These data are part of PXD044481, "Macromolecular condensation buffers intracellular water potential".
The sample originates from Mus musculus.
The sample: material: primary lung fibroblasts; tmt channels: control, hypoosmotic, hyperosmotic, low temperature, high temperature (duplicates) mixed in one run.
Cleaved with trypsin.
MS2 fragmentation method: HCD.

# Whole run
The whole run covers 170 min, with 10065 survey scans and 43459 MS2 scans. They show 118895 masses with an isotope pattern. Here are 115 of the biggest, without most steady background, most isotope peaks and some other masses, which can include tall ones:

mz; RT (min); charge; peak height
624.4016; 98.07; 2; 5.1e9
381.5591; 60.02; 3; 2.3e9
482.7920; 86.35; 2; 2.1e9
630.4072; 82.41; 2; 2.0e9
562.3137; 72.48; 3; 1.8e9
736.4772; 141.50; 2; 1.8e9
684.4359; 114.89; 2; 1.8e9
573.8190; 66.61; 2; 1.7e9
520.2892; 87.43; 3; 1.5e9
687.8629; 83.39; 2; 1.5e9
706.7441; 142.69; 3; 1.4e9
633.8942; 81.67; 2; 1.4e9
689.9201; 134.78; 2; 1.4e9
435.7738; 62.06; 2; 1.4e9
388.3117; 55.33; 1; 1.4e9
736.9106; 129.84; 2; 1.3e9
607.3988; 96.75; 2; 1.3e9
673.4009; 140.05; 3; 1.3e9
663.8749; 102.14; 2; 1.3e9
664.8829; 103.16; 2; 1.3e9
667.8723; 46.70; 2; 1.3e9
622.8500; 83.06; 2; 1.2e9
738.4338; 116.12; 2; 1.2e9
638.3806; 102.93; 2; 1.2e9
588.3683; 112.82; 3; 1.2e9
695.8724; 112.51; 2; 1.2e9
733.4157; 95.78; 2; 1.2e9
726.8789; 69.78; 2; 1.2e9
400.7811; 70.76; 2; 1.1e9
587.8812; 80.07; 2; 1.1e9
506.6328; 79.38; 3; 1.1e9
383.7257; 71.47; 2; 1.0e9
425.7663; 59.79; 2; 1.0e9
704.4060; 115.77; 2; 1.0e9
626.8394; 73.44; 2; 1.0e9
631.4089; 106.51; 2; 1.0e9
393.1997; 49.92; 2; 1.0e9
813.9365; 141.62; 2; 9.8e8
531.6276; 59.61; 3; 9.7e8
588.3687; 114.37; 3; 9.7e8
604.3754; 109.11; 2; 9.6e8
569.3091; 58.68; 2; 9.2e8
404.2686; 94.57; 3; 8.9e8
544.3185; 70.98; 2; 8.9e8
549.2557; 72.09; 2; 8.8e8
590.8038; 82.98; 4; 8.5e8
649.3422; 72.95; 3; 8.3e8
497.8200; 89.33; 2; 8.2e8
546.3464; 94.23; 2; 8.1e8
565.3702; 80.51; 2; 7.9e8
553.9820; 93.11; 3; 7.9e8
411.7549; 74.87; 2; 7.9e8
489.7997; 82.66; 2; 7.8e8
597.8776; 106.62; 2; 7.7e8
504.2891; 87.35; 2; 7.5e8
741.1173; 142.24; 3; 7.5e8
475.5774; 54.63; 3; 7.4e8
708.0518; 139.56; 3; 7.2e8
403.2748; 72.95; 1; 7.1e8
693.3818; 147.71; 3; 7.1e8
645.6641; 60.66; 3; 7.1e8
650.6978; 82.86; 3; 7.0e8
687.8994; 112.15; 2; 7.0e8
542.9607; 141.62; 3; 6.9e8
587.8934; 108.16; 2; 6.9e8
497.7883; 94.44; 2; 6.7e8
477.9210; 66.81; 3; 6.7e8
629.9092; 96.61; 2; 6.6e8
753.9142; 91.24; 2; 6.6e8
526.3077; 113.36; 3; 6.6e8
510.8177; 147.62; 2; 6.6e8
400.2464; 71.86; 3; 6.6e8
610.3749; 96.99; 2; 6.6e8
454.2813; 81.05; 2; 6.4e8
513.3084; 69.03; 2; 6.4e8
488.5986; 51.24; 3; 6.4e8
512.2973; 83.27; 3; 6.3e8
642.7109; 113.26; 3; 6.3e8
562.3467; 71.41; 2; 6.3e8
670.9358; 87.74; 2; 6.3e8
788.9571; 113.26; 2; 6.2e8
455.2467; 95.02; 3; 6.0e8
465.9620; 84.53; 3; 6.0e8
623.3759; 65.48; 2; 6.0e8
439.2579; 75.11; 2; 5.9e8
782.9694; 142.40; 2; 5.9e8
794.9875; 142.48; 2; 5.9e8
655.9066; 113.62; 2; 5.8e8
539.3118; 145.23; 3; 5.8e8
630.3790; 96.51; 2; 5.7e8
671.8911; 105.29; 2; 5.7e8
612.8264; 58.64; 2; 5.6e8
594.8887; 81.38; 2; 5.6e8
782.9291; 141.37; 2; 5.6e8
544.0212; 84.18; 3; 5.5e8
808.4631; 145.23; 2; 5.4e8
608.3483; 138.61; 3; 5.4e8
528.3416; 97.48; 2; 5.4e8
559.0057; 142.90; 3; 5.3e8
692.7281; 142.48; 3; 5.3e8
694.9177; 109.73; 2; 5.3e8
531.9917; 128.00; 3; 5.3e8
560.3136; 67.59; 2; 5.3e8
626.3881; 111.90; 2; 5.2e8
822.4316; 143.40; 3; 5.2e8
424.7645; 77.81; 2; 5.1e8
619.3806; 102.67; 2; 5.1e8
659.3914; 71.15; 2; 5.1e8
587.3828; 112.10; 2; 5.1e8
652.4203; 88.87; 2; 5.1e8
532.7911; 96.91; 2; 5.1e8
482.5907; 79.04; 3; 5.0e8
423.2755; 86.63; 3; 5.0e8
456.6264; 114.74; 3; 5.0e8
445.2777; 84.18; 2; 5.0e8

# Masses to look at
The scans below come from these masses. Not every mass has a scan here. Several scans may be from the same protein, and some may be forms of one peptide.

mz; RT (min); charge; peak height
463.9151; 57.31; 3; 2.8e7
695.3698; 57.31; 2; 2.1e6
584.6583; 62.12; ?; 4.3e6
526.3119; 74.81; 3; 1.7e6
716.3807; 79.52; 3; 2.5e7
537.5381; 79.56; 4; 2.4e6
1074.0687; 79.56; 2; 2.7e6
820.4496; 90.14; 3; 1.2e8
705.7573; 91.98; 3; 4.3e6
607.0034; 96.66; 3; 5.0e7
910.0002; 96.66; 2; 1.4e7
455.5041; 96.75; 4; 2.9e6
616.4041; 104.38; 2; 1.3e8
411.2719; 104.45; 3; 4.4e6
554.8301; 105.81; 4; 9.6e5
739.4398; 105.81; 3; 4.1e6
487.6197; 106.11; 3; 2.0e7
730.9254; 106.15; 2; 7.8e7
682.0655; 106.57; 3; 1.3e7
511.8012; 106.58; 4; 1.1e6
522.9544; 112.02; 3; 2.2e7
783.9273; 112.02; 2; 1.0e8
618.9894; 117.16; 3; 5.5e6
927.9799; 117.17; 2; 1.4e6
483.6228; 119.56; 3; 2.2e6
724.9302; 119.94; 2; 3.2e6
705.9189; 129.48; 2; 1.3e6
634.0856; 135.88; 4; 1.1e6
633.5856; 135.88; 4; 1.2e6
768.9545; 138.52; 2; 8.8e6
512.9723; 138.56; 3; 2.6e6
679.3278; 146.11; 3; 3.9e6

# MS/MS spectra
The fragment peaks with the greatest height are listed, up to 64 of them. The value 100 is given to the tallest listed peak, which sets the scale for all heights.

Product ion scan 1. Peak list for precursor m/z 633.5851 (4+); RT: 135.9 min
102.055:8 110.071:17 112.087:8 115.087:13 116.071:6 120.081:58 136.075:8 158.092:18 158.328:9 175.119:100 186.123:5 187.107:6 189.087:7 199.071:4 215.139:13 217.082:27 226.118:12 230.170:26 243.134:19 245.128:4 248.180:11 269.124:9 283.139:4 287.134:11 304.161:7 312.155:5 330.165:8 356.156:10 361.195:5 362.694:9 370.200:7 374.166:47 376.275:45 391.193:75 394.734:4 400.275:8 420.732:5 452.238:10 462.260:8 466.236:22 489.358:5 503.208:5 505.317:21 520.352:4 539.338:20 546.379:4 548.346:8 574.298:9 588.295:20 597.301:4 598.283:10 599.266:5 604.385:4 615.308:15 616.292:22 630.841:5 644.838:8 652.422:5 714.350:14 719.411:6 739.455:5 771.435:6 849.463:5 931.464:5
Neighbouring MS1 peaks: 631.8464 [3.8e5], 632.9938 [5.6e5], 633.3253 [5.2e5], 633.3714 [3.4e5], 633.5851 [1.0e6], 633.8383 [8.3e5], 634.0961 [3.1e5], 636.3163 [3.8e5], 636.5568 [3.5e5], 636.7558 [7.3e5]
Explained peaks: 376.28 y1 +K[TMT6plex], 505.32 y2 +E, 604.39 y3 +V, 719.41 y4 +D, 400.28 b2 +[TMT6plex]-AV, 771.44 b5 +FSH, 931.46 b6 +C[Carbamidomethyl], 466.24 b6^2+, 588.30 b8^2+ +PF, 644.84 b9^2+ +L, 283.14 internal PQG, 102.06 Imm-E, 110.07 Imm-H, 120.08 Imm-F, 230.17 tag ion
ID: [TMT6plex]-AVFSHC[Carbamidomethyl]PFLLPQGEDVEK[TMT6plex]
ID confidence: 90%
Also possible: -
Protein: m7GpppN-mRNA hydrolase (Dcp2, Q9CYC6)

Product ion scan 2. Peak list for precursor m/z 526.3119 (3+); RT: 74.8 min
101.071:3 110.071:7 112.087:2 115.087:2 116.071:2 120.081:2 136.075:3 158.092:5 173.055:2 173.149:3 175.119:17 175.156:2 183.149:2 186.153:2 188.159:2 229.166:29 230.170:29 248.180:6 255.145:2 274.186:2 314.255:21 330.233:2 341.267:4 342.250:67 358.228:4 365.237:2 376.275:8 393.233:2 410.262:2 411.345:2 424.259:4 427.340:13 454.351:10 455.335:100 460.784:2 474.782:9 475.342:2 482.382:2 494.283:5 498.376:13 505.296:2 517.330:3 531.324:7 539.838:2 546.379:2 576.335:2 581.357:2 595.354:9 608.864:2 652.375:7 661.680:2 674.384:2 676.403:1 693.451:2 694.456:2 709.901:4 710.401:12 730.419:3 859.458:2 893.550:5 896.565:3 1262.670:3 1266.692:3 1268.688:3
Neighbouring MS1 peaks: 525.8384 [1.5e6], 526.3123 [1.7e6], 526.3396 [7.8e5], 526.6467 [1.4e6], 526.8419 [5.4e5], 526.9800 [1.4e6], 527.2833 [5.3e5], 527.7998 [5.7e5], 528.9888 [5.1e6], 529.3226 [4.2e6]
Explained peaks: 175.12 y1 +R, 274.19 y2 +V, 730.42 y6, 859.46 y7 +E, 608.86 y8^2+ +K[TMT6plex], 424.26 b3^2+ +[TMT6plex]-MK[TMT6plex]E, 474.78 b4^2+ +T, 531.32 b5^2+ +L, 595.35 b6^2+ +Q, 652.38 b7^2+ +N, 158.09 y1-NH3, 101.07 Imm-Q, 112.09 Imm-R-NH3, 230.17 tag ion
ID: [TMT6plex]-MK[TMT6plex]ETLQNVR
ID confidence: 90%
Also possible: -
Protein: Spartin (Spart, Q8R1X6)

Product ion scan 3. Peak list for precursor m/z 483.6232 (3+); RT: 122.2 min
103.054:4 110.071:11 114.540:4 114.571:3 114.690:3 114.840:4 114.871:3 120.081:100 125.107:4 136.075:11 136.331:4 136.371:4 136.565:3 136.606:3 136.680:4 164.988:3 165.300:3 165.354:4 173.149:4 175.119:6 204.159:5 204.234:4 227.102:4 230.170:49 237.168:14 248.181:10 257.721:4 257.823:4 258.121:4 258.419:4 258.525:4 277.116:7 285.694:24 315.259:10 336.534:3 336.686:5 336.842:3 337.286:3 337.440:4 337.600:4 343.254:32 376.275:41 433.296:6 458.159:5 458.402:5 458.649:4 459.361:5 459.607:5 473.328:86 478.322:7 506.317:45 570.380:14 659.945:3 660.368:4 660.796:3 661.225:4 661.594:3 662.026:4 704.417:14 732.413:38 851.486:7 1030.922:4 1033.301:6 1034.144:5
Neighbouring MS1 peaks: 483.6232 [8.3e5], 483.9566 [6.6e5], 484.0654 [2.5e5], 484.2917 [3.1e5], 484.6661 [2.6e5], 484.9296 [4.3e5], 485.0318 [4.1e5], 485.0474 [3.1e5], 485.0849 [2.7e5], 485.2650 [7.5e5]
Explained peaks: 376.28 y1 +K[TMT6plex], 473.33 y2 +P, 237.17 y2^2+, 570.38 y3 +P, 285.69 y3^2+, 343.25 b1 +[TMT6plex]-L, 506.32 b2 +Y, 732.41 b4 +PE, 315.26 a1, 478.32 a2, 704.42 a4, 227.10 internal PE, 277.12 internal EF, 120.08 Imm-F, 136.08 Imm-Y, 230.17 tag ion
ID: [TMT6plex]-LYPEFPPK[TMT6plex]
ID confidence: 98%
Also possible: -
Protein: Spartin (Spart, Q8R1X6)

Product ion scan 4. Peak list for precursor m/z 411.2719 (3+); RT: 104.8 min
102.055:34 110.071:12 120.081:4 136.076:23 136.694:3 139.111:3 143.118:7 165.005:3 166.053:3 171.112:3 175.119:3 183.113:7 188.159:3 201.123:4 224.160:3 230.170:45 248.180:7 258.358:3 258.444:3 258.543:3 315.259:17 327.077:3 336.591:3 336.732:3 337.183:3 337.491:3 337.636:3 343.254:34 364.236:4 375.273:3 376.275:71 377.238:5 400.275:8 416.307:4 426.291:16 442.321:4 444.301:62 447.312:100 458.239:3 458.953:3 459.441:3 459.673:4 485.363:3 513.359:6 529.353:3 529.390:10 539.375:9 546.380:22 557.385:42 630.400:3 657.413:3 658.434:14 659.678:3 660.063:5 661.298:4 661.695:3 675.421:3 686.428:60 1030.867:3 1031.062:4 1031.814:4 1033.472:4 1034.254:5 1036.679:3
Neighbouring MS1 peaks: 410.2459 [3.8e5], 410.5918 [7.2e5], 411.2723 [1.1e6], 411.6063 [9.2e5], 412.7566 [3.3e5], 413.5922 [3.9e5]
Explained peaks: 376.28 y1 +K[TMT6plex], 447.31 y2 +A, 224.16 y2^2+, 546.38 y3 +V, 675.42 y4 +E, 343.25 b1 +[TMT6plex]-I, 444.30 b2 +T, 557.39 b3 +L, 686.43 b4 +E, 529.35 y3-NH3, 657.41 y4-H2O, 426.29 b2-H2O, 539.38 b3-H2O, 315.26 a1, 416.31 a2, 529.39 a3, 658.43 a4, 143.12 internal VA-CO, 171.11 internal VA, 102.06 Imm-E, 230.17 tag ion
ID: [TMT6plex]-ITLEVAK[TMT6plex]
ID confidence: 98%
Also possible: -
Protein: V-type proton ATPase catalytic subunit A (Atp6v1a, P50516)

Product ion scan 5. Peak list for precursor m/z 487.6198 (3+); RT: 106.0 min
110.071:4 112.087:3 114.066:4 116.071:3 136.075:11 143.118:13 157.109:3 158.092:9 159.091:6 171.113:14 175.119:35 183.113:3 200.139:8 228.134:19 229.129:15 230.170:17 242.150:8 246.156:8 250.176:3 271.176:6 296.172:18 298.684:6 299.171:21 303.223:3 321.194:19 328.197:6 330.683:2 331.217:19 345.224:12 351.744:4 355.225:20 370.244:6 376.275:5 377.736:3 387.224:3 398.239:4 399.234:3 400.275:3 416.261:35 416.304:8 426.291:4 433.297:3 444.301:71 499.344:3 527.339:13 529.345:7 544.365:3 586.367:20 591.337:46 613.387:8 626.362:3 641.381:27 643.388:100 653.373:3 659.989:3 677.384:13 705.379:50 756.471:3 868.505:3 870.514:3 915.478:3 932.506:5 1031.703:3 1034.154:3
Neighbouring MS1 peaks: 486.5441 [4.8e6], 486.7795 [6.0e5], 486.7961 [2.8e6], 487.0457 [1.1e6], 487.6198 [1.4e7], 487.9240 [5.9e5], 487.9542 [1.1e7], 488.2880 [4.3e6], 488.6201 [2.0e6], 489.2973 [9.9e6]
Explained peaks: 175.12 y1 +R, 246.16 y2 +A, 345.22 y3 +V, 416.26 y4 +A, 529.35 y5 +L, 586.37 y6 +G, 643.39 y7 +G, 756.47 y8 +L, 870.51 y9 +N, 331.22 b1 +[TMT6plex]-T, 444.30 b2 +L, 591.34 b3 +M[Oxidation], 705.38 b4 +N, 932.51 b7 +LGG, 157.11 y1-H2O, 158.09 y1-NH3, 229.13 y2-NH3, 328.20 y3-NH3, 399.23 y4-NH3, 626.36 y7-NH3, 426.29 b2-H2O, 527.34 b3-CH4SO, 641.38 b4-CH4SO, 868.51 b7-CH4SO, 915.48 b7-NH3, 303.22 a1, 416.30 a2, 677.38 a4, 143.12 internal LG-CO, 171.11 internal LG, 200.14 internal NL-CO, 228.13 internal NL, 242.15 internal GLA, 299.17 internal GGLA, 112.09 Imm-R-NH3, 230.17 tag ion
ID: [TMT6plex]-TLM[Oxidation]NLGGLAVAR
ID confidence: 99%
Also possible: -
Protein: Transgelin-2 (Tagln2, Q9WVA4)

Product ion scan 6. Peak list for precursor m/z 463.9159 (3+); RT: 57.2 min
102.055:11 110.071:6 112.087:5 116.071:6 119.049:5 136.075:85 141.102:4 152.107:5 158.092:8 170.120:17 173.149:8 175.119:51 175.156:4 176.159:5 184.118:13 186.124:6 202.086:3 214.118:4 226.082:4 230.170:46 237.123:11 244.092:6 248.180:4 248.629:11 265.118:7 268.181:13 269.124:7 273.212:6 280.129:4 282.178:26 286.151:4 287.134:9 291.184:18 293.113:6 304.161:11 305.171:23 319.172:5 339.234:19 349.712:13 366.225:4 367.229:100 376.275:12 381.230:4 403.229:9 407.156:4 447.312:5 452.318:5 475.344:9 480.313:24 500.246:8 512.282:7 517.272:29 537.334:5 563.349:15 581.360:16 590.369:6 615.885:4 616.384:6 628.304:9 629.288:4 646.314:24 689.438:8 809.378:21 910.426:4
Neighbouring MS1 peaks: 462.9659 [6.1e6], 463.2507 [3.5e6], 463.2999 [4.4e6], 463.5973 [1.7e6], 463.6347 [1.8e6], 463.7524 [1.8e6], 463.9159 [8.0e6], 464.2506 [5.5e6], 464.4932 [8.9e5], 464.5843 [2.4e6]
Explained peaks: 175.12 y1 +R, 304.16 y2 +E, 403.23 y3 +V, 517.27 y4 +N, 646.31 y5 +E, 809.38 y6 +Y, 910.43 y7 +T, 367.23 b1 +[TMT6plex]-H, 184.12 b1^2+, 480.31 b2 +L, 581.36 b3 +T, 291.18 b3^2+, 158.09 y1-NH3, 286.15 y2-H2O, 287.13 y2-NH3, 500.25 y4-NH3, 628.30 y5-H2O, 629.29 y5-NH3, 563.35 b3-H2O, 282.18 b3-H2O^2+, 339.23 a1, 452.32 a2, 186.12 internal NV-CO, 214.12 internal NV, 226.08 internal EN-H2O, 237.12 internal TY-CO, 244.09 internal EN, 265.12 internal TY, 293.11 internal YE, 407.16 internal YEN, 102.06 Imm-E, 110.07 Imm-H, 112.09 Imm-R-NH3, 136.08 Imm-Y, 230.17 tag ion
ID: [TMT6plex]-HLTYENVER
ID confidence: 99%
Also possible: -
Protein: Ras-related protein Rab-11B (Rab11b, P46638) (or a close relative)

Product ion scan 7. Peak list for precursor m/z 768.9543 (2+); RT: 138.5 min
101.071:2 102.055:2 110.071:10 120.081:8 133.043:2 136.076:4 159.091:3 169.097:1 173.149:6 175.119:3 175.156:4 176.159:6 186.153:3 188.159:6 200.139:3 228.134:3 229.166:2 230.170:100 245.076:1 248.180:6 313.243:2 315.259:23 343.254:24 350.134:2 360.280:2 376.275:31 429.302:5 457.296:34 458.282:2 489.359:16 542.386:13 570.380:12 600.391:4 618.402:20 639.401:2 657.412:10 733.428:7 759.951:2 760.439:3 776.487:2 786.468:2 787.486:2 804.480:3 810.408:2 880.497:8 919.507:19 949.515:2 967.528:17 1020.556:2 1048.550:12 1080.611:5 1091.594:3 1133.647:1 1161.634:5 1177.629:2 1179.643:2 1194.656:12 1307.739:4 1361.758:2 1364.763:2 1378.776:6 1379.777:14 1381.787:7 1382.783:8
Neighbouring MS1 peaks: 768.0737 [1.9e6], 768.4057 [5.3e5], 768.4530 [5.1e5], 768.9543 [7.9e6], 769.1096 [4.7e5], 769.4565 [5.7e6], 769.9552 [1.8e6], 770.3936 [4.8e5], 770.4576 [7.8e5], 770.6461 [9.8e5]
Explained peaks: 376.28 y1 +K[TMT6plex], 489.36 y2 +L, 618.40 y3 +E, 733.43 y4 +D, 880.50 y5 +F, 967.53 y6 +S, 1080.61 y7 +I, 1194.66 y8 +N, 343.25 b1 +[TMT6plex]-I, 457.30 b2 +N, 570.38 b3 +I, 657.41 b4 +S, 804.48 b5 +F, 919.51 b6 +D, 1048.55 b7 +E, 1161.63 b8 +L, 600.39 y3-H2O, 949.52 y6-H2O, 1177.63 y8-NH3, 639.40 b4-H2O, 786.47 b5-H2O, 315.26 a1, 429.30 a2, 542.39 a3, 776.49 a5, 1020.56 a7, 759.95 prec-H2O^2+, 760.44 prec-NH3^2+, 200.14 internal NI-CO, 228.13 internal NI, 245.08 internal DE, 350.13 internal SFD, 102.06 Imm-E, 120.08 Imm-F, 230.17 tag ion
ID: [TMT6plex]-INISFDELK[TMT6plex]
ID confidence: 99%
Also possible: -
Protein: GDP-Man:Man(3)GlcNAc(2)-PP-Dol alpha-1,2-mannosyltransferase (Alg11, Q3TZM9)

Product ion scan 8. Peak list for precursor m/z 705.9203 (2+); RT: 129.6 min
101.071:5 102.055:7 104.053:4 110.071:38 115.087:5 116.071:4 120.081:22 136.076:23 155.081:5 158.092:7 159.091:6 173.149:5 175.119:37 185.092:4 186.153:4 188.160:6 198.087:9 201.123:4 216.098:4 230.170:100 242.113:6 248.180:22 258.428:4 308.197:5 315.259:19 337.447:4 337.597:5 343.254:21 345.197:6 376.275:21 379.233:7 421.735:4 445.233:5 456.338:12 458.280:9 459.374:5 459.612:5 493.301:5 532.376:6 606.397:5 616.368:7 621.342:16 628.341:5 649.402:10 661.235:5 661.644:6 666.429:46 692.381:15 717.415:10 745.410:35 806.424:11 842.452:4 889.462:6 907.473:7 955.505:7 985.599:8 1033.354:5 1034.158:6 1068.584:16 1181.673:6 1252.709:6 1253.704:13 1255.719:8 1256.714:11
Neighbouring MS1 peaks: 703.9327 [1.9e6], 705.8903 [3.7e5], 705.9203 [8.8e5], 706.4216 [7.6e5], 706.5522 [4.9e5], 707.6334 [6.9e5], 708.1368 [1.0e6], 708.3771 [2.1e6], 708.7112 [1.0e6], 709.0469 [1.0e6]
Explained peaks: 175.12 y1 +R, 666.43 y6, 955.51 y8 +C[Carbamidomethyl]E, 1068.58 y9 +L, 343.25 b1 +[TMT6plex]-I, 456.34 b2 +L, 616.37 b3 +C[Carbamidomethyl], 745.41 b4 +E, 158.09 y1-NH3, 649.40 y6-NH3, 315.26 a1, 717.42 a4, 308.20 internal PPL, 379.23 internal PPLA, 102.06 Imm-E, 230.17 tag ion
ID: [TMT6plex]-ILC[Carbamidomethyl]EPPLALR
ID confidence: 99%
Also possible: -
Protein: CST complex subunit CTC1 (Ctc1, Q5SUQ9)

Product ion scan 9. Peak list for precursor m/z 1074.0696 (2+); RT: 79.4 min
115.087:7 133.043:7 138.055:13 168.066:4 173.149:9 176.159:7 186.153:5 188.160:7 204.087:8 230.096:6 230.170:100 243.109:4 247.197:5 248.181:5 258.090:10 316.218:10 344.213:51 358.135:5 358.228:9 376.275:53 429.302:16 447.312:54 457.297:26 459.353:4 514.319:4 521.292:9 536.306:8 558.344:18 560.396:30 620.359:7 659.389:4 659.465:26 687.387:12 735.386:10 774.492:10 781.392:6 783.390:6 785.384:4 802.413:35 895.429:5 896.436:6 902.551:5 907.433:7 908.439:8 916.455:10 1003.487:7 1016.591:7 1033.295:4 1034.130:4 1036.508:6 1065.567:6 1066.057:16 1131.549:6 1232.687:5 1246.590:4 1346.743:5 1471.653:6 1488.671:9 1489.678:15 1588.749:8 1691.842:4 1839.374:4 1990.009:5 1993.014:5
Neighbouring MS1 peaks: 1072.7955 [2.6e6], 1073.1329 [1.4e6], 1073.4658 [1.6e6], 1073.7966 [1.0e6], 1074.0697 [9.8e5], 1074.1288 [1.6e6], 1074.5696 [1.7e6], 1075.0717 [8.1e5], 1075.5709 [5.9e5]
Explained peaks: 376.28 y1 +K[TMT6plex], 447.31 y2 +A, 560.40 y3 +I, 659.47 y4 +V, 774.49 y5 +D, 902.55 y6 +Q, 1016.59 y7 +N, 344.21 b1 +[TMT6plex]-N, 457.30 b2 +L, 558.34 b3 +T, 687.39 b4 +E, 802.41 b5 +D, 916.46 b6 +N, 1003.49 b7 +S, 1131.55 b8 +Q, 1488.67 b11 +NQD, 785.38 b5-NH3, 1471.65 b11-NH3, 316.22 a1, 429.30 a2, 659.39 a4, 243.11 internal QN, 358.14 internal NQD, 230.17 tag ion, 1489.68 b11 13C
ID: [TMT6plex]-NLTEDNSQNQDVIAK[TMT6plex]
ID confidence: 99%
Also possible: -
Protein: Ataxin-10 (Atxn10, P28658)

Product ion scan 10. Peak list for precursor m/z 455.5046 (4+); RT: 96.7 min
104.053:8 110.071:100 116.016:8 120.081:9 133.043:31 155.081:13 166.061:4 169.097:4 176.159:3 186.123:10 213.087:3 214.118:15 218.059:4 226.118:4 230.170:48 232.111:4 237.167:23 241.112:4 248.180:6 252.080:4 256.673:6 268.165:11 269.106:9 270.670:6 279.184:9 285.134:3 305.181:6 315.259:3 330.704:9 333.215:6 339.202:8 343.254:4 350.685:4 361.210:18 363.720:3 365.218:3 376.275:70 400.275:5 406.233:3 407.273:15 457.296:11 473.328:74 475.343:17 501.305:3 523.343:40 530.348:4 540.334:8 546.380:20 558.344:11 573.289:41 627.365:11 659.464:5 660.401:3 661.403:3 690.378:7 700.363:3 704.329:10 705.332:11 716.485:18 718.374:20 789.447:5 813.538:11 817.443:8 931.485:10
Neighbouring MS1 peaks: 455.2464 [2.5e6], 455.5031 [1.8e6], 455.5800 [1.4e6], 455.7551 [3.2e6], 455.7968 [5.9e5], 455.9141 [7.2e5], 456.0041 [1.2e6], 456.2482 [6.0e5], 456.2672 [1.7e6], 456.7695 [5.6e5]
Explained peaks: 376.28 y1 +K[TMT6plex], 473.33 y2 +P, 237.17 y2^2+, 789.45 y5 +GC[Carbamidomethyl]V, 343.25 b1 +[TMT6plex]-L, 400.28 b2 +G, 457.30 b3 +G, 558.34 b4 +T, 718.37 b5 +C[Carbamidomethyl], 817.44 b6 +V, 931.49 b7 +N, 540.33 b4-H2O, 700.36 b5-H2O, 315.26 a1, 530.35 a4, 690.38 a5, 133.04 Imm-C(cam), 230.17 tag ion
ID: [TMT6plex]-LGGTC[Carbamidomethyl]VNVGC[Carbamidomethyl]VPK[TMT6plex]
ID confidence: 99%
Also possible: -
Protein: Glutathione reductase, mitochondrial (Gsr, P47791)

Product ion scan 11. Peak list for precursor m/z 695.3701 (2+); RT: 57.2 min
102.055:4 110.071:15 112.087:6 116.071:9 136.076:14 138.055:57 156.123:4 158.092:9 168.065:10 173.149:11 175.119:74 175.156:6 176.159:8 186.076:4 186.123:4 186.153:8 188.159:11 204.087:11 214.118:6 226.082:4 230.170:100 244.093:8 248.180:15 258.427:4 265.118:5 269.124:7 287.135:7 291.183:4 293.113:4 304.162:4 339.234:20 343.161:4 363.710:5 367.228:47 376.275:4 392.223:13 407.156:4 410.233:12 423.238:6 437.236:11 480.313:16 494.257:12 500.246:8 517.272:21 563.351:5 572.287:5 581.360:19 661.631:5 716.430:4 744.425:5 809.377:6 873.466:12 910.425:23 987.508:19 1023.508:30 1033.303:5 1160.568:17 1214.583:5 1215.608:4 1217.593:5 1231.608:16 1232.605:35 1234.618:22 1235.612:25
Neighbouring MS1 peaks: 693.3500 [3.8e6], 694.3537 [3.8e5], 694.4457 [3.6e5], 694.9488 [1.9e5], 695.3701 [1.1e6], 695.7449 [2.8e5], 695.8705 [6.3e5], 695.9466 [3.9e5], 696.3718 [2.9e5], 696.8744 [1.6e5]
The same neutral mass as scan 6, in a different charge state and at about the same time. Recurring here: that scan's b1, b2, b3, y1, y2, y4, y6 and y7.
Explained peaks: 175.12 y1 +R, 304.16 y2 +E, 517.27 y4 +NV, 809.38 y6 +YE, 910.43 y7 +T, 1023.51 y8 +L, 367.23 b1 +[TMT6plex]-H, 480.31 b2 +L, 581.36 b3 +T, 744.43 b4 +Y, 873.47 b5 +E, 437.24 b5^2+, 987.51 b6 +N, 494.26 b6^2+, 1215.61 b8 +VE, 158.09 y1-NH3, 287.14 y2-NH3, 500.25 y4-NH3, 563.35 b3-H2O, 363.71 b4-H2O^2+, 339.23 a1, 716.43 a4, 186.12 internal NV-CO, 214.12 internal NV, 226.08 internal EN-H2O, 244.09 internal EN, 265.12 internal TY, 293.11 internal YE, 343.16 internal ENV, 407.16 internal YEN, 102.06 Imm-E, 110.07 Imm-H, 112.09 Imm-R-NH3, 136.08 Imm-Y, 230.17 tag ion
ID: [TMT6plex]-HLTYENVER
ID confidence: 99%
Also possible: -
Protein: Ras-related protein Rab-11B (Rab11b, P46638) (or a close relative)

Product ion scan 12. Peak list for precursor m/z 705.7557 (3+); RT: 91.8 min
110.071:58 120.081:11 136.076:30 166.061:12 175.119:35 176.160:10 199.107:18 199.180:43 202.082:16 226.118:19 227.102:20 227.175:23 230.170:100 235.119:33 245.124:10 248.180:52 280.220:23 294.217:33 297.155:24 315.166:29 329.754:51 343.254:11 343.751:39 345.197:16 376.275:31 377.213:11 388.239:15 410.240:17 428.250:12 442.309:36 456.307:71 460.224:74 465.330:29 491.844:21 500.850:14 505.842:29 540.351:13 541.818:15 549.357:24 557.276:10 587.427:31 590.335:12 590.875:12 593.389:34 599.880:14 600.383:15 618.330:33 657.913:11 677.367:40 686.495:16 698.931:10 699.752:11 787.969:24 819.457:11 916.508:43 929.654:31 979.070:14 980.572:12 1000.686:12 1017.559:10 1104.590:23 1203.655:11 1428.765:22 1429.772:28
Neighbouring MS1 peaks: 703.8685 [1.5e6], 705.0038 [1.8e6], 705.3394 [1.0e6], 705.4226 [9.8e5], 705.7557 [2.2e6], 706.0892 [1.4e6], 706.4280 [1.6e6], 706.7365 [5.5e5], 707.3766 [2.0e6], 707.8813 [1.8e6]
Explained peaks: 376.28 y1 +K[TMT6plex], 929.65 y4 +PVK[TMT6plex], 465.33 y4^2+, 1000.69 y5 +A, 500.85 y5^2+, 593.39 y7^2+ +GQ, 657.91 y8^2+ +E, 787.97 y10^2+ +YP, 227.18 b2 +LI, 428.25 b4 +NS, 410.24 b4-H2O, 199.18 a2, 699.75 prec-H2O^3+, 136.08 Imm-Y, 230.17 tag ion
ID: LINSLYPEGQAPVK[TMT6plex]K[TMT6plex]
ID confidence: 99%
Also possible: -
Protein: Transgelin-2 (Tagln2, Q9WVA4)

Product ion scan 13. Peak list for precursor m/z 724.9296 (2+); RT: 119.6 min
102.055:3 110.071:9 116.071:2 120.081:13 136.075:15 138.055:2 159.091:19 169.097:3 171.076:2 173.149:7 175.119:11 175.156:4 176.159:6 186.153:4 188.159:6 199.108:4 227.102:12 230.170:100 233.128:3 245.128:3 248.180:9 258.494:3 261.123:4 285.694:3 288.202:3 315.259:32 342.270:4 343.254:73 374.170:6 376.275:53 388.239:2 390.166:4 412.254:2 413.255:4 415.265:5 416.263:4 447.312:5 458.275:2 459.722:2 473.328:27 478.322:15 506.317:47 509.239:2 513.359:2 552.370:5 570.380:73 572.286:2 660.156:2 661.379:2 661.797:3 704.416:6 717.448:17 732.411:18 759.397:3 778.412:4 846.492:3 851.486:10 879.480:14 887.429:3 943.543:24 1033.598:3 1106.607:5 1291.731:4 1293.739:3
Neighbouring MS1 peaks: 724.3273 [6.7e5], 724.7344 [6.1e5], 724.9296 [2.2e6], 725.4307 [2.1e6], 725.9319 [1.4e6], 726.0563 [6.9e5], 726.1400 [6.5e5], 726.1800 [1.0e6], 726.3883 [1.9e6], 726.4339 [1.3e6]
Same neutral mass as scan 3, at another charge, but 3 min earlier. The peaks in common include scan 3's b1, b2, b4, y1, y2 and y3.
Explained peaks: 376.28 y1 +K[TMT6plex], 473.33 y2 +P, 570.38 y3 +P, 717.45 y4 +F, 846.49 y5 +E, 943.54 y6 +P, 1106.61 y7 +Y, 343.25 b1 +[TMT6plex]-L, 506.32 b2 +Y, 732.41 b4 +PE, 879.48 b5 +F, 552.37 y3-H2O, 315.26 a1, 478.32 a2, 704.42 a4, 851.49 a5, 199.11 internal PE-CO, 227.10 internal PE, 233.13 internal YP-CO, 245.13 internal FP, 261.12 internal YP, 374.17 internal PEF, 390.17 internal YPE, 102.06 Imm-E, 120.08 Imm-F, 136.08 Imm-Y, 230.17 tag ion
ID: [TMT6plex]-LYPEFPPK[TMT6plex]
ID confidence: 99%
Also possible: -
Protein: Spartin (Spart, Q8R1X6)

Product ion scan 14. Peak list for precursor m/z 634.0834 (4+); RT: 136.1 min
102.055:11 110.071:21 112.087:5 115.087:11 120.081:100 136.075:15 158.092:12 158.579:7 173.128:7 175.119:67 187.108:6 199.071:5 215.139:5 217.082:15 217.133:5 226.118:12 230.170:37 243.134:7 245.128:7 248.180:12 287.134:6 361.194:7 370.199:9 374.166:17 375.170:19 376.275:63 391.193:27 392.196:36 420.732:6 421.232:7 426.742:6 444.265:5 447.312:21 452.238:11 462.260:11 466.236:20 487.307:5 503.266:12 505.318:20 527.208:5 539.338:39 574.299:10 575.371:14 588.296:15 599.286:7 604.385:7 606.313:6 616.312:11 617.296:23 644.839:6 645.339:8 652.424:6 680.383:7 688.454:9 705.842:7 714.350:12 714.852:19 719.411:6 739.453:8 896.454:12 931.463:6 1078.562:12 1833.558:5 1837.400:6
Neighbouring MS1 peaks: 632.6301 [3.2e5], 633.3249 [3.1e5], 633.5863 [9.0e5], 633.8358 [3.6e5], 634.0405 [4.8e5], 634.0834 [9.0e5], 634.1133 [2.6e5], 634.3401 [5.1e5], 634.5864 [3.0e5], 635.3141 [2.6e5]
Explained peaks: 376.28 y1 +K[TMT6plex], 505.32 y2 +E, 604.39 y3 +V, 719.41 y4 +D, 931.46 b6, 466.24 b6^2+, 588.30 b8^2+ +PF, 644.84 b9^2+ +L, 487.31 y2-H2O, 102.06 Imm-E, 110.07 Imm-H, 120.08 Imm-F, 230.17 tag ion, 645.34 b9^2+ 13C
ID: [TMT6plex]-AVFSHC[Carbamidomethyl]PFLLPQ[Deamidated]GEDVEK[TMT6plex] with an M+1 precursor
ID confidence: 65%
Also possible: [TMT6plex]-AVFSHC[Carbamidomethyl]PFLLPQGEDVEK[TMT6plex] with an M+2 precursor (15%)
Protein: m7GpppN-mRNA hydrolase (Dcp2, Q9CYC6), if the peptide is right

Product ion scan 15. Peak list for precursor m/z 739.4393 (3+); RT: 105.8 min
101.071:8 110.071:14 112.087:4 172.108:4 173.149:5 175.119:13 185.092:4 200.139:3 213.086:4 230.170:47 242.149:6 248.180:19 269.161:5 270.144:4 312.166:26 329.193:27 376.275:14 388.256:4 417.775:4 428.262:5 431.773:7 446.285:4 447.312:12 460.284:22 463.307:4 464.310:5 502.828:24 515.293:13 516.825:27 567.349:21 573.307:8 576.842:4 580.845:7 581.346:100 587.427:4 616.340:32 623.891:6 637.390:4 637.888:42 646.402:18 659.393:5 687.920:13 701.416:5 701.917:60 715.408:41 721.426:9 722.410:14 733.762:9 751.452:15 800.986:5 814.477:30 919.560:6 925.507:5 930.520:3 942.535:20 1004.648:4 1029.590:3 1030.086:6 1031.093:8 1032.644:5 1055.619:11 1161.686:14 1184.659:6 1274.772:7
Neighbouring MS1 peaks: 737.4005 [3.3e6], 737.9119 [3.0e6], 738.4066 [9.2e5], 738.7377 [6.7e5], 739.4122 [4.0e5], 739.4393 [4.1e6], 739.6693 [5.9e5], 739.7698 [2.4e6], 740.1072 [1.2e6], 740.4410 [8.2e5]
Explained peaks: 175.12 y1 +R, 329.19 y3 +PG, 428.26 y4 +V, 515.29 y5 +S, 616.34 y6 +T, 715.41 y7 +V, 814.48 y8 +V, 942.54 y9 +Q, 1055.62 y10 +L, 1184.66 y11 +E, 587.43 b1 +[TMT6plex]-K[TMT6plex], 388.26 b3^2+ +TS, 431.77 b4^2+ +S, 919.56 b5 +G, 460.28 b5^2+, 1032.64 b6 +L, 516.83 b6^2+, 1161.69 b7 +E, 581.35 b7^2+, 1274.77 b8 +L, 637.89 b8^2+, 701.92 b9^2+ +Q, 751.45 b10^2+ +V, 800.99 b11^2+ +V, 312.17 y3-NH3, 925.51 y9-NH3, 1004.65 a6, 733.76 prec-NH3^3+, 242.15 internal LQ, 101.07 Imm-Q, 112.09 Imm-R-NH3, 230.17 tag ion
ID: [TMT6plex]-K[TMT6plex]TSSGLELQVVTSVPGR
ID confidence: 99%
Also possible: -
Protein: Glutathione reductase, mitochondrial (Gsr, P47791)

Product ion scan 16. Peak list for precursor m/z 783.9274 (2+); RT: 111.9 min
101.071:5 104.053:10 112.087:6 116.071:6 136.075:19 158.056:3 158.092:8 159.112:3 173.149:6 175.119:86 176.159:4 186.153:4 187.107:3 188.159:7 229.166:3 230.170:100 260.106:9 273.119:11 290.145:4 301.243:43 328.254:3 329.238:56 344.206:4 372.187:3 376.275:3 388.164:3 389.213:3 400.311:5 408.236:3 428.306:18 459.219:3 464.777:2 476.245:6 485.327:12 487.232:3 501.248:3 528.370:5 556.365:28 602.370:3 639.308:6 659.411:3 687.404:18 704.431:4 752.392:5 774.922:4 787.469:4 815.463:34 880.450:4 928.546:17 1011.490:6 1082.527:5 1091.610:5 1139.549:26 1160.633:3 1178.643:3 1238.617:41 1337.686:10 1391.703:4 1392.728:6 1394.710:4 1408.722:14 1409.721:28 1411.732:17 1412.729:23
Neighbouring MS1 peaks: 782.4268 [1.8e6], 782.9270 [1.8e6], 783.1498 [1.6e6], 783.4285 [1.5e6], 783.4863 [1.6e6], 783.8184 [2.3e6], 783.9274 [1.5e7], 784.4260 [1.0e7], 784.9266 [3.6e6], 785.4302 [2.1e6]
Explained peaks: 175.12 y1 +R, 290.15 y2 +D, 389.21 y3 +V, 476.25 y4 +S, 639.31 y5 +Y, 752.39 y6 +L, 880.45 y7 +Q, 1011.49 y8 +M, 1082.53 y9 +A, 1139.55 y10 +G, 1238.62 y11 +V, 329.24 b1 +[TMT6plex]-V, 428.31 b2 +V, 485.33 b3 +G, 556.37 b4 +A, 687.40 b5 +M, 815.46 b6 +Q, 928.55 b7 +L, 1091.61 b8 +Y, 1178.64 b9 +S, 1392.73 b11 +VD, 158.09 y1-NH3, 273.12 y2-NH3, 372.19 y3-NH3, 459.22 y4-NH3, 1160.63 b9-H2O, 301.24 a1, 400.31 a2, 528.37 a4, 659.41 a5, 787.47 a6, 774.92 prec-H2O^2+, 159.11 internal SV-CO, 187.11 internal SV, 260.11 internal MQ, 388.16 internal GAMQ, 101.07 Imm-Q, 104.05 Imm-M, 112.09 Imm-R-NH3, 136.08 Imm-Y, 230.17 tag ion
ID: [TMT6plex]-VVGAMQLYSVDR
ID confidence: 99%
Also possible: -
Protein: Clathrin heavy chain 1 (Cltc, Q68FD5)

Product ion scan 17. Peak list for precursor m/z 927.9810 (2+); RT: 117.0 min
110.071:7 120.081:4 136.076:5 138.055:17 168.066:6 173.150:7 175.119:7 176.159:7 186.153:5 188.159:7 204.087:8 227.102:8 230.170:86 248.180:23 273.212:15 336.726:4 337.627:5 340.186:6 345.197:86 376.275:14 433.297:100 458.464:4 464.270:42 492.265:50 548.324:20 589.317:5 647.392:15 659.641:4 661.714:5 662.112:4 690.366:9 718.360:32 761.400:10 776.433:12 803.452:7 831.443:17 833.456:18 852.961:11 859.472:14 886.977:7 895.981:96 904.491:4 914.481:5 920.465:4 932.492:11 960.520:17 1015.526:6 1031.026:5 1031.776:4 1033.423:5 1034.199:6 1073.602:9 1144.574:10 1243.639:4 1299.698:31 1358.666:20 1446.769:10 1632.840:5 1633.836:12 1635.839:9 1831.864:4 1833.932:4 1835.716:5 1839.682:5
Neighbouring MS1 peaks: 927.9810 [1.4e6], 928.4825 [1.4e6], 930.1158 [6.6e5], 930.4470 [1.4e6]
Explained peaks: 376.28 y1 +K[TMT6plex], 433.30 y2 +G, 548.32 y3 +D, 647.39 y4 +V, 776.43 y5 +E, 345.20 b1 +[TMT6plex]-D, 492.27 b2 +F, 589.32 b3 +P, 718.36 b4 +E, 831.44 b5 +L, 932.49 b6 +T, 859.47 y6-CH4SO, 960.52 y7-CH4SO, 1073.60 y8-CH4SO, 1299.70 y10-CH4SO, 1446.77 y11-CH4SO, 914.48 b6-H2O, 1015.53 b7-CH4SO, 1144.57 b8-CH4SO, 1243.64 b9-CH4SO, 1358.67 b10-CH4SO, 464.27 a2, 690.37 a4, 803.45 a5, 904.49 a6, 895.98 prec-CH4SO^2+, 227.10 internal PE, 340.19 internal PEL, 120.08 Imm-F, 230.17 tag ion
ID: [TMT6plex]-DFPELTM[Oxidation]EVDGK[TMT6plex]
ID confidence: 99%
Also possible: -
Protein: V-type proton ATPase catalytic subunit A (Atp6v1a, P50516)

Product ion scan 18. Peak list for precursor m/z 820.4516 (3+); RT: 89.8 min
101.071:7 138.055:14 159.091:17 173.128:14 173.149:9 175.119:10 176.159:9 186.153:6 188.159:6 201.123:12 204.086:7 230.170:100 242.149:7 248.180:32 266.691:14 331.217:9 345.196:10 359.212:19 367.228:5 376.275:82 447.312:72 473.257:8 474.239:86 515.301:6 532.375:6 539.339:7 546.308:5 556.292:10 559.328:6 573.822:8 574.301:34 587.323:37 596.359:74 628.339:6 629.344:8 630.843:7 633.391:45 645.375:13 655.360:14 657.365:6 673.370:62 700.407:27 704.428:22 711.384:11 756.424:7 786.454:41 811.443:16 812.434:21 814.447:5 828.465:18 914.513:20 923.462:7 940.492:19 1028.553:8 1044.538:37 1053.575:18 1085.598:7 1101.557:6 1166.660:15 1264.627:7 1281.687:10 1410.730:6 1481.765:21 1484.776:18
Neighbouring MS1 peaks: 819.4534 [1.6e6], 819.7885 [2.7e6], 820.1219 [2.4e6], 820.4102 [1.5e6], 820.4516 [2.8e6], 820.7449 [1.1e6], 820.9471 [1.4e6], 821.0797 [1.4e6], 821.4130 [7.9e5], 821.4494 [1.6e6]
Explained peaks: no ion series assigned
ID: unknown

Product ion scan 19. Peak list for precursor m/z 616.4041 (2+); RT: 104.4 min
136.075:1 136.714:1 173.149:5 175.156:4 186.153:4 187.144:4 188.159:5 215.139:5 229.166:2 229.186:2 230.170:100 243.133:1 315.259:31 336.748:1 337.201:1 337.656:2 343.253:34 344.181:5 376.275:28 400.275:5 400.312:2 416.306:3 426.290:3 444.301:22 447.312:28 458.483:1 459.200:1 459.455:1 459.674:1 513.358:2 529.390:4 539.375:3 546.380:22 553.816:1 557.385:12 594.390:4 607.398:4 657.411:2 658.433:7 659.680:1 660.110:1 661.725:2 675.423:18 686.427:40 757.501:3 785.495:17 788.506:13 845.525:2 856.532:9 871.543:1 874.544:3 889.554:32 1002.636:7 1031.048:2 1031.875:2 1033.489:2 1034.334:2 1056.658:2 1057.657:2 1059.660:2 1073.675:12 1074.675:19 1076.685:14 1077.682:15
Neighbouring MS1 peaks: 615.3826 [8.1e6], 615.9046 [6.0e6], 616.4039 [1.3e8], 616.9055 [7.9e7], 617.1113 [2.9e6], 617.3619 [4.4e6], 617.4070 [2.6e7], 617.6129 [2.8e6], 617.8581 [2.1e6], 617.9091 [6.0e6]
Same neutral mass as scan 4, in a different charge state and at about the same time. Recurring here: scan 4's b1, b2, b3, b4, y1, y2, y3 and y4.
Explained peaks: 376.28 y1 +K[TMT6plex], 447.31 y2 +A, 546.38 y3 +V, 675.42 y4 +E, 788.51 y5 +L, 889.55 y6 +T, 343.25 b1 +[TMT6plex]-I, 444.30 b2 +T, 557.39 b3 +L, 686.43 b4 +E, 785.50 b5 +V, 856.53 b6 +A, 657.41 y4-H2O, 871.54 y6-H2O, 426.29 b2-H2O, 539.38 b3-H2O, 315.26 a1, 416.31 a2, 529.39 a3, 658.43 a4, 757.50 a5, 607.40 prec-H2O^2+, 187.14 internal TL-CO, 215.14 internal TL, 243.13 internal LE, 344.18 internal TLE, 230.17 tag ion
ID: [TMT6plex]-ITLEVAK[TMT6plex]
ID confidence: 99%
Also possible: -
Protein: V-type proton ATPase catalytic subunit A (Atp6v1a, P50516)

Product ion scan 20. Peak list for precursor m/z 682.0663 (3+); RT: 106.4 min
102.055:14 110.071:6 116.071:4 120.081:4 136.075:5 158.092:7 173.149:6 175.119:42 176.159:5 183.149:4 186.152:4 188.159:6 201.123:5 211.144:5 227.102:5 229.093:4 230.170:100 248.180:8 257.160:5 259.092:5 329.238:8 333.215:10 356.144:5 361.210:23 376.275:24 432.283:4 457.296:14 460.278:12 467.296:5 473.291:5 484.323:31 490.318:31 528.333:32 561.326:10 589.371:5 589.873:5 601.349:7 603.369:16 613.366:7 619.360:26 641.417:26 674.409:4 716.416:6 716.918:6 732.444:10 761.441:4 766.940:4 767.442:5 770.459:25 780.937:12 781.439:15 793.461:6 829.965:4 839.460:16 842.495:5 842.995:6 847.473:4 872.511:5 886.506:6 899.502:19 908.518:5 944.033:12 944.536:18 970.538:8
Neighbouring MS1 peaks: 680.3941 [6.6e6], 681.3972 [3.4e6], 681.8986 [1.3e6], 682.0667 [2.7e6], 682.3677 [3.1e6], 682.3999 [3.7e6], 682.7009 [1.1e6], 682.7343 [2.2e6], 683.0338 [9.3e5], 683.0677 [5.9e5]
Explained peaks: 175.12 y1 +R, 484.32 y4 +PLV, 613.37 y5 +E, 839.46 y7 +PE, 842.50 y13^2+, 361.21 b1 +[TMT6plex]-M, 460.28 b2 +V, 561.33 b3 +T, 674.41 b4 +L, 761.44 b5 +S, 603.37 b7^2+ +SK[TMT6plex], 716.42 b9^2+ +PE, 780.94 b10^2+ +E, 158.09 y1-NH3, 257.16 y2-NH3, 467.30 y4-NH3, 333.22 a1, 432.28 a2, 356.14 internal PEE, 102.06 Imm-E, 230.17 tag ion, 716.92 b9^2+ 13C, 781.44 b10^2+ 13C, 843.00 y13^2+ 13C
ID: [TMT6plex]-MVTLSSK[TMT6plex]PEEPLVR
ID confidence: 99%
Also possible: -
Protein: Zinc finger CCCH domain-containing protein 11A (Zc3h11a, Q6NZF1)
Probably co-isolated: [TMT6plex]-VQALEEANNDLENK[TMT6plex], 3+, precursor 682.37. Ions: 376.28 y1, 457.30 b2, 490.32 y2, 528.33 b3, 619.36 y3, 641.42 b4, 732.44 y4, 770.46 b5, 847.47 y5, 899.50 b6, 970.54 b7

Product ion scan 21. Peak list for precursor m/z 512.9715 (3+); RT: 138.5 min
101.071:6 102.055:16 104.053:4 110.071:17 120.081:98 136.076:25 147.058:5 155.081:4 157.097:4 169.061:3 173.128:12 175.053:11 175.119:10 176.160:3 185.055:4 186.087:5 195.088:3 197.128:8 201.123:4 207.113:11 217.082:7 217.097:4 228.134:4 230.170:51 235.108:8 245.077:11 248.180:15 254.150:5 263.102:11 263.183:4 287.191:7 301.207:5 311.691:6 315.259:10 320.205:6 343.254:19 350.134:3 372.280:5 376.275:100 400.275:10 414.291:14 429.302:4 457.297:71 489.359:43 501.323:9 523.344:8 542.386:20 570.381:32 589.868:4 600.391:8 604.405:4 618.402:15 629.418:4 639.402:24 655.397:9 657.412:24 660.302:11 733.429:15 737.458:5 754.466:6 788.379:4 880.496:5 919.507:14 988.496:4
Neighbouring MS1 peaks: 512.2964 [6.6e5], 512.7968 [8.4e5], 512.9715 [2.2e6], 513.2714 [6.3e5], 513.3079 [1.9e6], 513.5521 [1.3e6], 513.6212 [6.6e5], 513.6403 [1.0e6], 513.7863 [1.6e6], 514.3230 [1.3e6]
The same neutral mass as scan 7, at another charge and at about the same time. The peaks in common include that scan's b3, b4, b6, y1, y2, y3, y4 and y5.
Explained peaks: 376.28 y1 +K[TMT6plex], 489.36 y2 +L, 618.40 y3 +E, 733.43 y4 +D, 880.50 y5 +F, 343.25 b1 +[TMT6plex]-I, 457.30 b2 +N, 570.38 b3 +I, 657.41 b4 +S, 919.51 b6 +FD, 600.39 y3-H2O, 639.40 b4-H2O, 315.26 a1, 429.30 a2, 542.39 a3, 629.42 a4, 173.13 internal IS-CO, 201.12 internal IS, 207.11 internal SF-CO, 217.08 internal DE-CO, 217.10 internal SF-H2O, 228.13 internal NI, 235.11 internal SF, 245.08 internal DE, 263.10 internal FD, 350.13 internal SFD, 102.06 Imm-E, 120.08 Imm-F, 230.17 tag ion
ID: [TMT6plex]-INISFDELK[TMT6plex]
ID confidence: 99%
Also possible: -
Protein: GDP-Man:Man(3)GlcNAc(2)-PP-Dol alpha-1,2-mannosyltransferase (Alg11, Q3TZM9)

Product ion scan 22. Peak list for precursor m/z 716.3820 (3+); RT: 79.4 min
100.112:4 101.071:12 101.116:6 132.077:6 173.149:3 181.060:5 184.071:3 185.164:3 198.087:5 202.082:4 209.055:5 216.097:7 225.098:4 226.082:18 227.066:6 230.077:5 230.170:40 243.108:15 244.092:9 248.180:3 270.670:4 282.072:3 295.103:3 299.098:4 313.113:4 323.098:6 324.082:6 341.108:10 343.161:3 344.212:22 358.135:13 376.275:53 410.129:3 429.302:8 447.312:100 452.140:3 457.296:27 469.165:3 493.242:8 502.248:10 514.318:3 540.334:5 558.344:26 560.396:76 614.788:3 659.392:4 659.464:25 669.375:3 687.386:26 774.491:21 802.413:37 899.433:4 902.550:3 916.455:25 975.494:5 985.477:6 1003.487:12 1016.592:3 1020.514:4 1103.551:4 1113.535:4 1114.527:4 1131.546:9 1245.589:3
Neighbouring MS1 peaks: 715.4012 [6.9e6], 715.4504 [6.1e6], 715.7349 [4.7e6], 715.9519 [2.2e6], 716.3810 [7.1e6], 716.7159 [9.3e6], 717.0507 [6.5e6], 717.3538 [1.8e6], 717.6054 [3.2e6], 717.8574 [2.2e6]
The same neutral mass as scan 9, at another charge and at about the same time. Recurring here: that scan's b8, y1, y2, y3, y4, y5, y6 and y7.
Explained peaks: 376.28 y1 +K[TMT6plex], 447.31 y2 +A, 560.40 y3 +I, 659.46 y4 +V, 774.49 y5 +D, 902.55 y6 +Q, 1016.59 y7 +N, 344.21 b1 +[TMT6plex]-N, 457.30 b2 +L, 558.34 b3 +T, 687.39 b4 +E, 802.41 b5 +D, 916.46 b6 +N, 1003.49 b7 +S, 1131.55 b8 +Q, 1245.59 b9 +N, 540.33 b3-H2O, 669.38 b4-H2O, 899.43 b6-NH3, 985.48 b7-H2O, 1113.54 b8-H2O, 1114.53 b8-NH3, 429.30 a2, 659.39 a4, 975.49 a7, 1103.55 a8, 184.07 internal NS-H2O, 198.09 internal SQ-H2O, 202.08 internal NS, 216.10 internal SQ, 230.08 internal DN, 243.11 internal QN, 244.09 internal QD, 343.16 internal QDV, 358.14 internal NQD, 101.07 Imm-Q, 230.17 tag ion
ID: [TMT6plex]-NLTEDNSQNQDVIAK[TMT6plex]
ID confidence: 99%
Also possible: -
Protein: Ataxin-10 (Atxn10, P28658)

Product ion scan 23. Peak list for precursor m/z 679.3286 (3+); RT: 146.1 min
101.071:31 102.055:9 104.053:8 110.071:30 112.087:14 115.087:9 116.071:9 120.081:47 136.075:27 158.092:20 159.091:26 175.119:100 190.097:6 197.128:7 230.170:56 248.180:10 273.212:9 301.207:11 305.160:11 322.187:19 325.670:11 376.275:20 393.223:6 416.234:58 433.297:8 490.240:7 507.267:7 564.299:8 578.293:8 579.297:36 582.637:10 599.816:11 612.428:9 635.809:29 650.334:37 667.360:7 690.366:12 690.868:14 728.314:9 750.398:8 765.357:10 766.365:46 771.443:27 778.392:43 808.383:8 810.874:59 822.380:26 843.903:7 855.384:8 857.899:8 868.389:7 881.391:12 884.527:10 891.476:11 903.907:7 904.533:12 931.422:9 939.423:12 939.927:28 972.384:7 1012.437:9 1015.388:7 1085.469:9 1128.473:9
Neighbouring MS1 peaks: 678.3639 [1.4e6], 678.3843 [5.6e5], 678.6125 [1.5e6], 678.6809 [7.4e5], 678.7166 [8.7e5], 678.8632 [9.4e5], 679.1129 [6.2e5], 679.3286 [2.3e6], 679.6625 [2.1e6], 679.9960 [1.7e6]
Explained peaks: 175.12 y1 +R, 322.19 y2 +F, 393.22 y3 +A, 507.27 y4 +N, 766.37 y6 +MQ, 881.39 y7 +D, 810.87 y13^2+, 868.39 y14^2+ +D, 301.21 b1 +[TMT6plex]-A, 416.23 b2 +D, 579.30 b3 +Y, 650.33 b4 +A, 778.39 b5 +Q, 891.48 b6 +L, 158.09 y1-NH3, 305.16 y2-NH3, 490.24 y4-NH3, 1015.39 y8-NH3, 1128.47 y9-NH3, 273.21 a1, 750.40 a5, 101.07 Imm-Q, 104.05 Imm-M, 112.09 Imm-R-NH3, 120.08 Imm-F, 136.08 Imm-Y, 230.17 tag ion
ID: [TMT6plex]-ADYAQLLEDMQNAFR + a sodium ion in place of a proton (+21.982 Da) (site open)
ID confidence: 90%
Also possible: -
Protein: V-type proton ATPase catalytic subunit A (Atp6v1a, P50516)

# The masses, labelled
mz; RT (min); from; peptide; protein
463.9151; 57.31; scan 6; [TMT6plex]-HLTYENVER; Rab11b (or a close relative)
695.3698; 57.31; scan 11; [TMT6plex]-HLTYENVER; Rab11b (or a close relative)
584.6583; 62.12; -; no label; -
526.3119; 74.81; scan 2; [TMT6plex]-MK[TMT6plex]ETLQNVR; Spart
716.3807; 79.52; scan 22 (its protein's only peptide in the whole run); [TMT6plex]-NLTEDNSQNQDVIAK[TMT6plex]; Atxn10 (rests on one peptide)
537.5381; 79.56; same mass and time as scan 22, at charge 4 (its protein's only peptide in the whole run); [TMT6plex]-NLTEDNSQNQDVIAK[TMT6plex]; Atxn10 (rests on one peptide)
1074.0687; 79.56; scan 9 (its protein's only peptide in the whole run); [TMT6plex]-NLTEDNSQNQDVIAK[TMT6plex]; Atxn10 (rests on one peptide)
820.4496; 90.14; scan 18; no label; -
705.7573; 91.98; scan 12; LINSLYPEGQAPVK[TMT6plex]K[TMT6plex]; Tagln2
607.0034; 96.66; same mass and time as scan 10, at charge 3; [TMT6plex]-LGGTC[Carbamidomethyl]VNVGC[Carbamidomethyl]VPK[TMT6plex]; Gsr
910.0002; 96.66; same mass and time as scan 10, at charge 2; [TMT6plex]-LGGTC[Carbamidomethyl]VNVGC[Carbamidomethyl]VPK[TMT6plex]; Gsr
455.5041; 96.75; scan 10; [TMT6plex]-LGGTC[Carbamidomethyl]VNVGC[Carbamidomethyl]VPK[TMT6plex]; Gsr
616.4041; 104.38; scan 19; [TMT6plex]-ITLEVAK[TMT6plex]; Atp6v1a
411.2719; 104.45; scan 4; [TMT6plex]-ITLEVAK[TMT6plex]; Atp6v1a
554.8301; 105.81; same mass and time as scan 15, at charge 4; [TMT6plex]-K[TMT6plex]TSSGLELQVVTSVPGR; Gsr
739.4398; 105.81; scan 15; [TMT6plex]-K[TMT6plex]TSSGLELQVVTSVPGR; Gsr
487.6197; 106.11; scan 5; [TMT6plex]-TLM[Oxidation]NLGGLAVAR; Tagln2
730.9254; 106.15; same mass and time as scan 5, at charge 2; [TMT6plex]-TLM[Oxidation]NLGGLAVAR; Tagln2
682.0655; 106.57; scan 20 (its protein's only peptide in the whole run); [TMT6plex]-MVTLSSK[TMT6plex]PEEPLVR; Zc3h11a (rests on one peptide)
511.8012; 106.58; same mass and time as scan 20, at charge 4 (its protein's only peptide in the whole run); [TMT6plex]-MVTLSSK[TMT6plex]PEEPLVR; Zc3h11a (rests on one peptide)
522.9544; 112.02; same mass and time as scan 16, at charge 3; [TMT6plex]-VVGAMQLYSVDR; Cltc
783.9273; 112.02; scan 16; [TMT6plex]-VVGAMQLYSVDR; Cltc
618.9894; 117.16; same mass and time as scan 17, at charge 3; [TMT6plex]-DFPELTM[Oxidation]EVDGK[TMT6plex]; Atp6v1a
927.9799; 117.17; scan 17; [TMT6plex]-DFPELTM[Oxidation]EVDGK[TMT6plex]; Atp6v1a
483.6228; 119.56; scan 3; [TMT6plex]-LYPEFPPK[TMT6plex]; Spart
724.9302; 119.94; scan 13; [TMT6plex]-LYPEFPPK[TMT6plex]; Spart
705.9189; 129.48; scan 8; [TMT6plex]-ILC[Carbamidomethyl]EPPLALR; Ctc1
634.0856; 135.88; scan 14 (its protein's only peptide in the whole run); [TMT6plex]-AVFSHC[Carbamidomethyl]PFLLPQ[Deamidated]GEDVEK[TMT6plex] with an M+1 precursor (uncertain); Dcp2, if the peptide is right (rests on one peptide)
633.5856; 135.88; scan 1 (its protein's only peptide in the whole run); [TMT6plex]-AVFSHC[Carbamidomethyl]PFLLPQGEDVEK[TMT6plex]; Dcp2 (rests on one peptide)
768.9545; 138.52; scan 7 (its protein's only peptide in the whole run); [TMT6plex]-INISFDELK[TMT6plex]; Alg11 (rests on one peptide)
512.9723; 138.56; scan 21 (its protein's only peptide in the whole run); [TMT6plex]-INISFDELK[TMT6plex]; Alg11 (rests on one peptide)
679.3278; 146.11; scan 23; [TMT6plex]-ADYAQLLEDMQNAFR with a sodium ion in place of a proton (+21.982 Da) (unlocalised); Atp6v1a

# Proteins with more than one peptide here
- Scans 2, 3 and 13: 2 peptides of Spartin (Spart, Q8R1X6). These scans cover residues 81-89 and 113-120 of its 671 residues.
- Scans 4, 17, 19 and 23: 3 peptides of V-type proton ATPase catalytic subunit A (Atp6v1a, P50516). These scans cover residues 290-301, 507-513 and 599-613 of its 617 residues.
- Scans 5 and 12: 2 peptides of Transgelin-2 (Tagln2, Q9WVA4). These scans cover residues 65-79 and 128-139 of its 199 residues.
- Scans 10 and 15: 2 peptides of Glutathione reductase, mitochondrial (Gsr, P47791). These scans cover residues 76-88 and 278-294 of its 500 residues.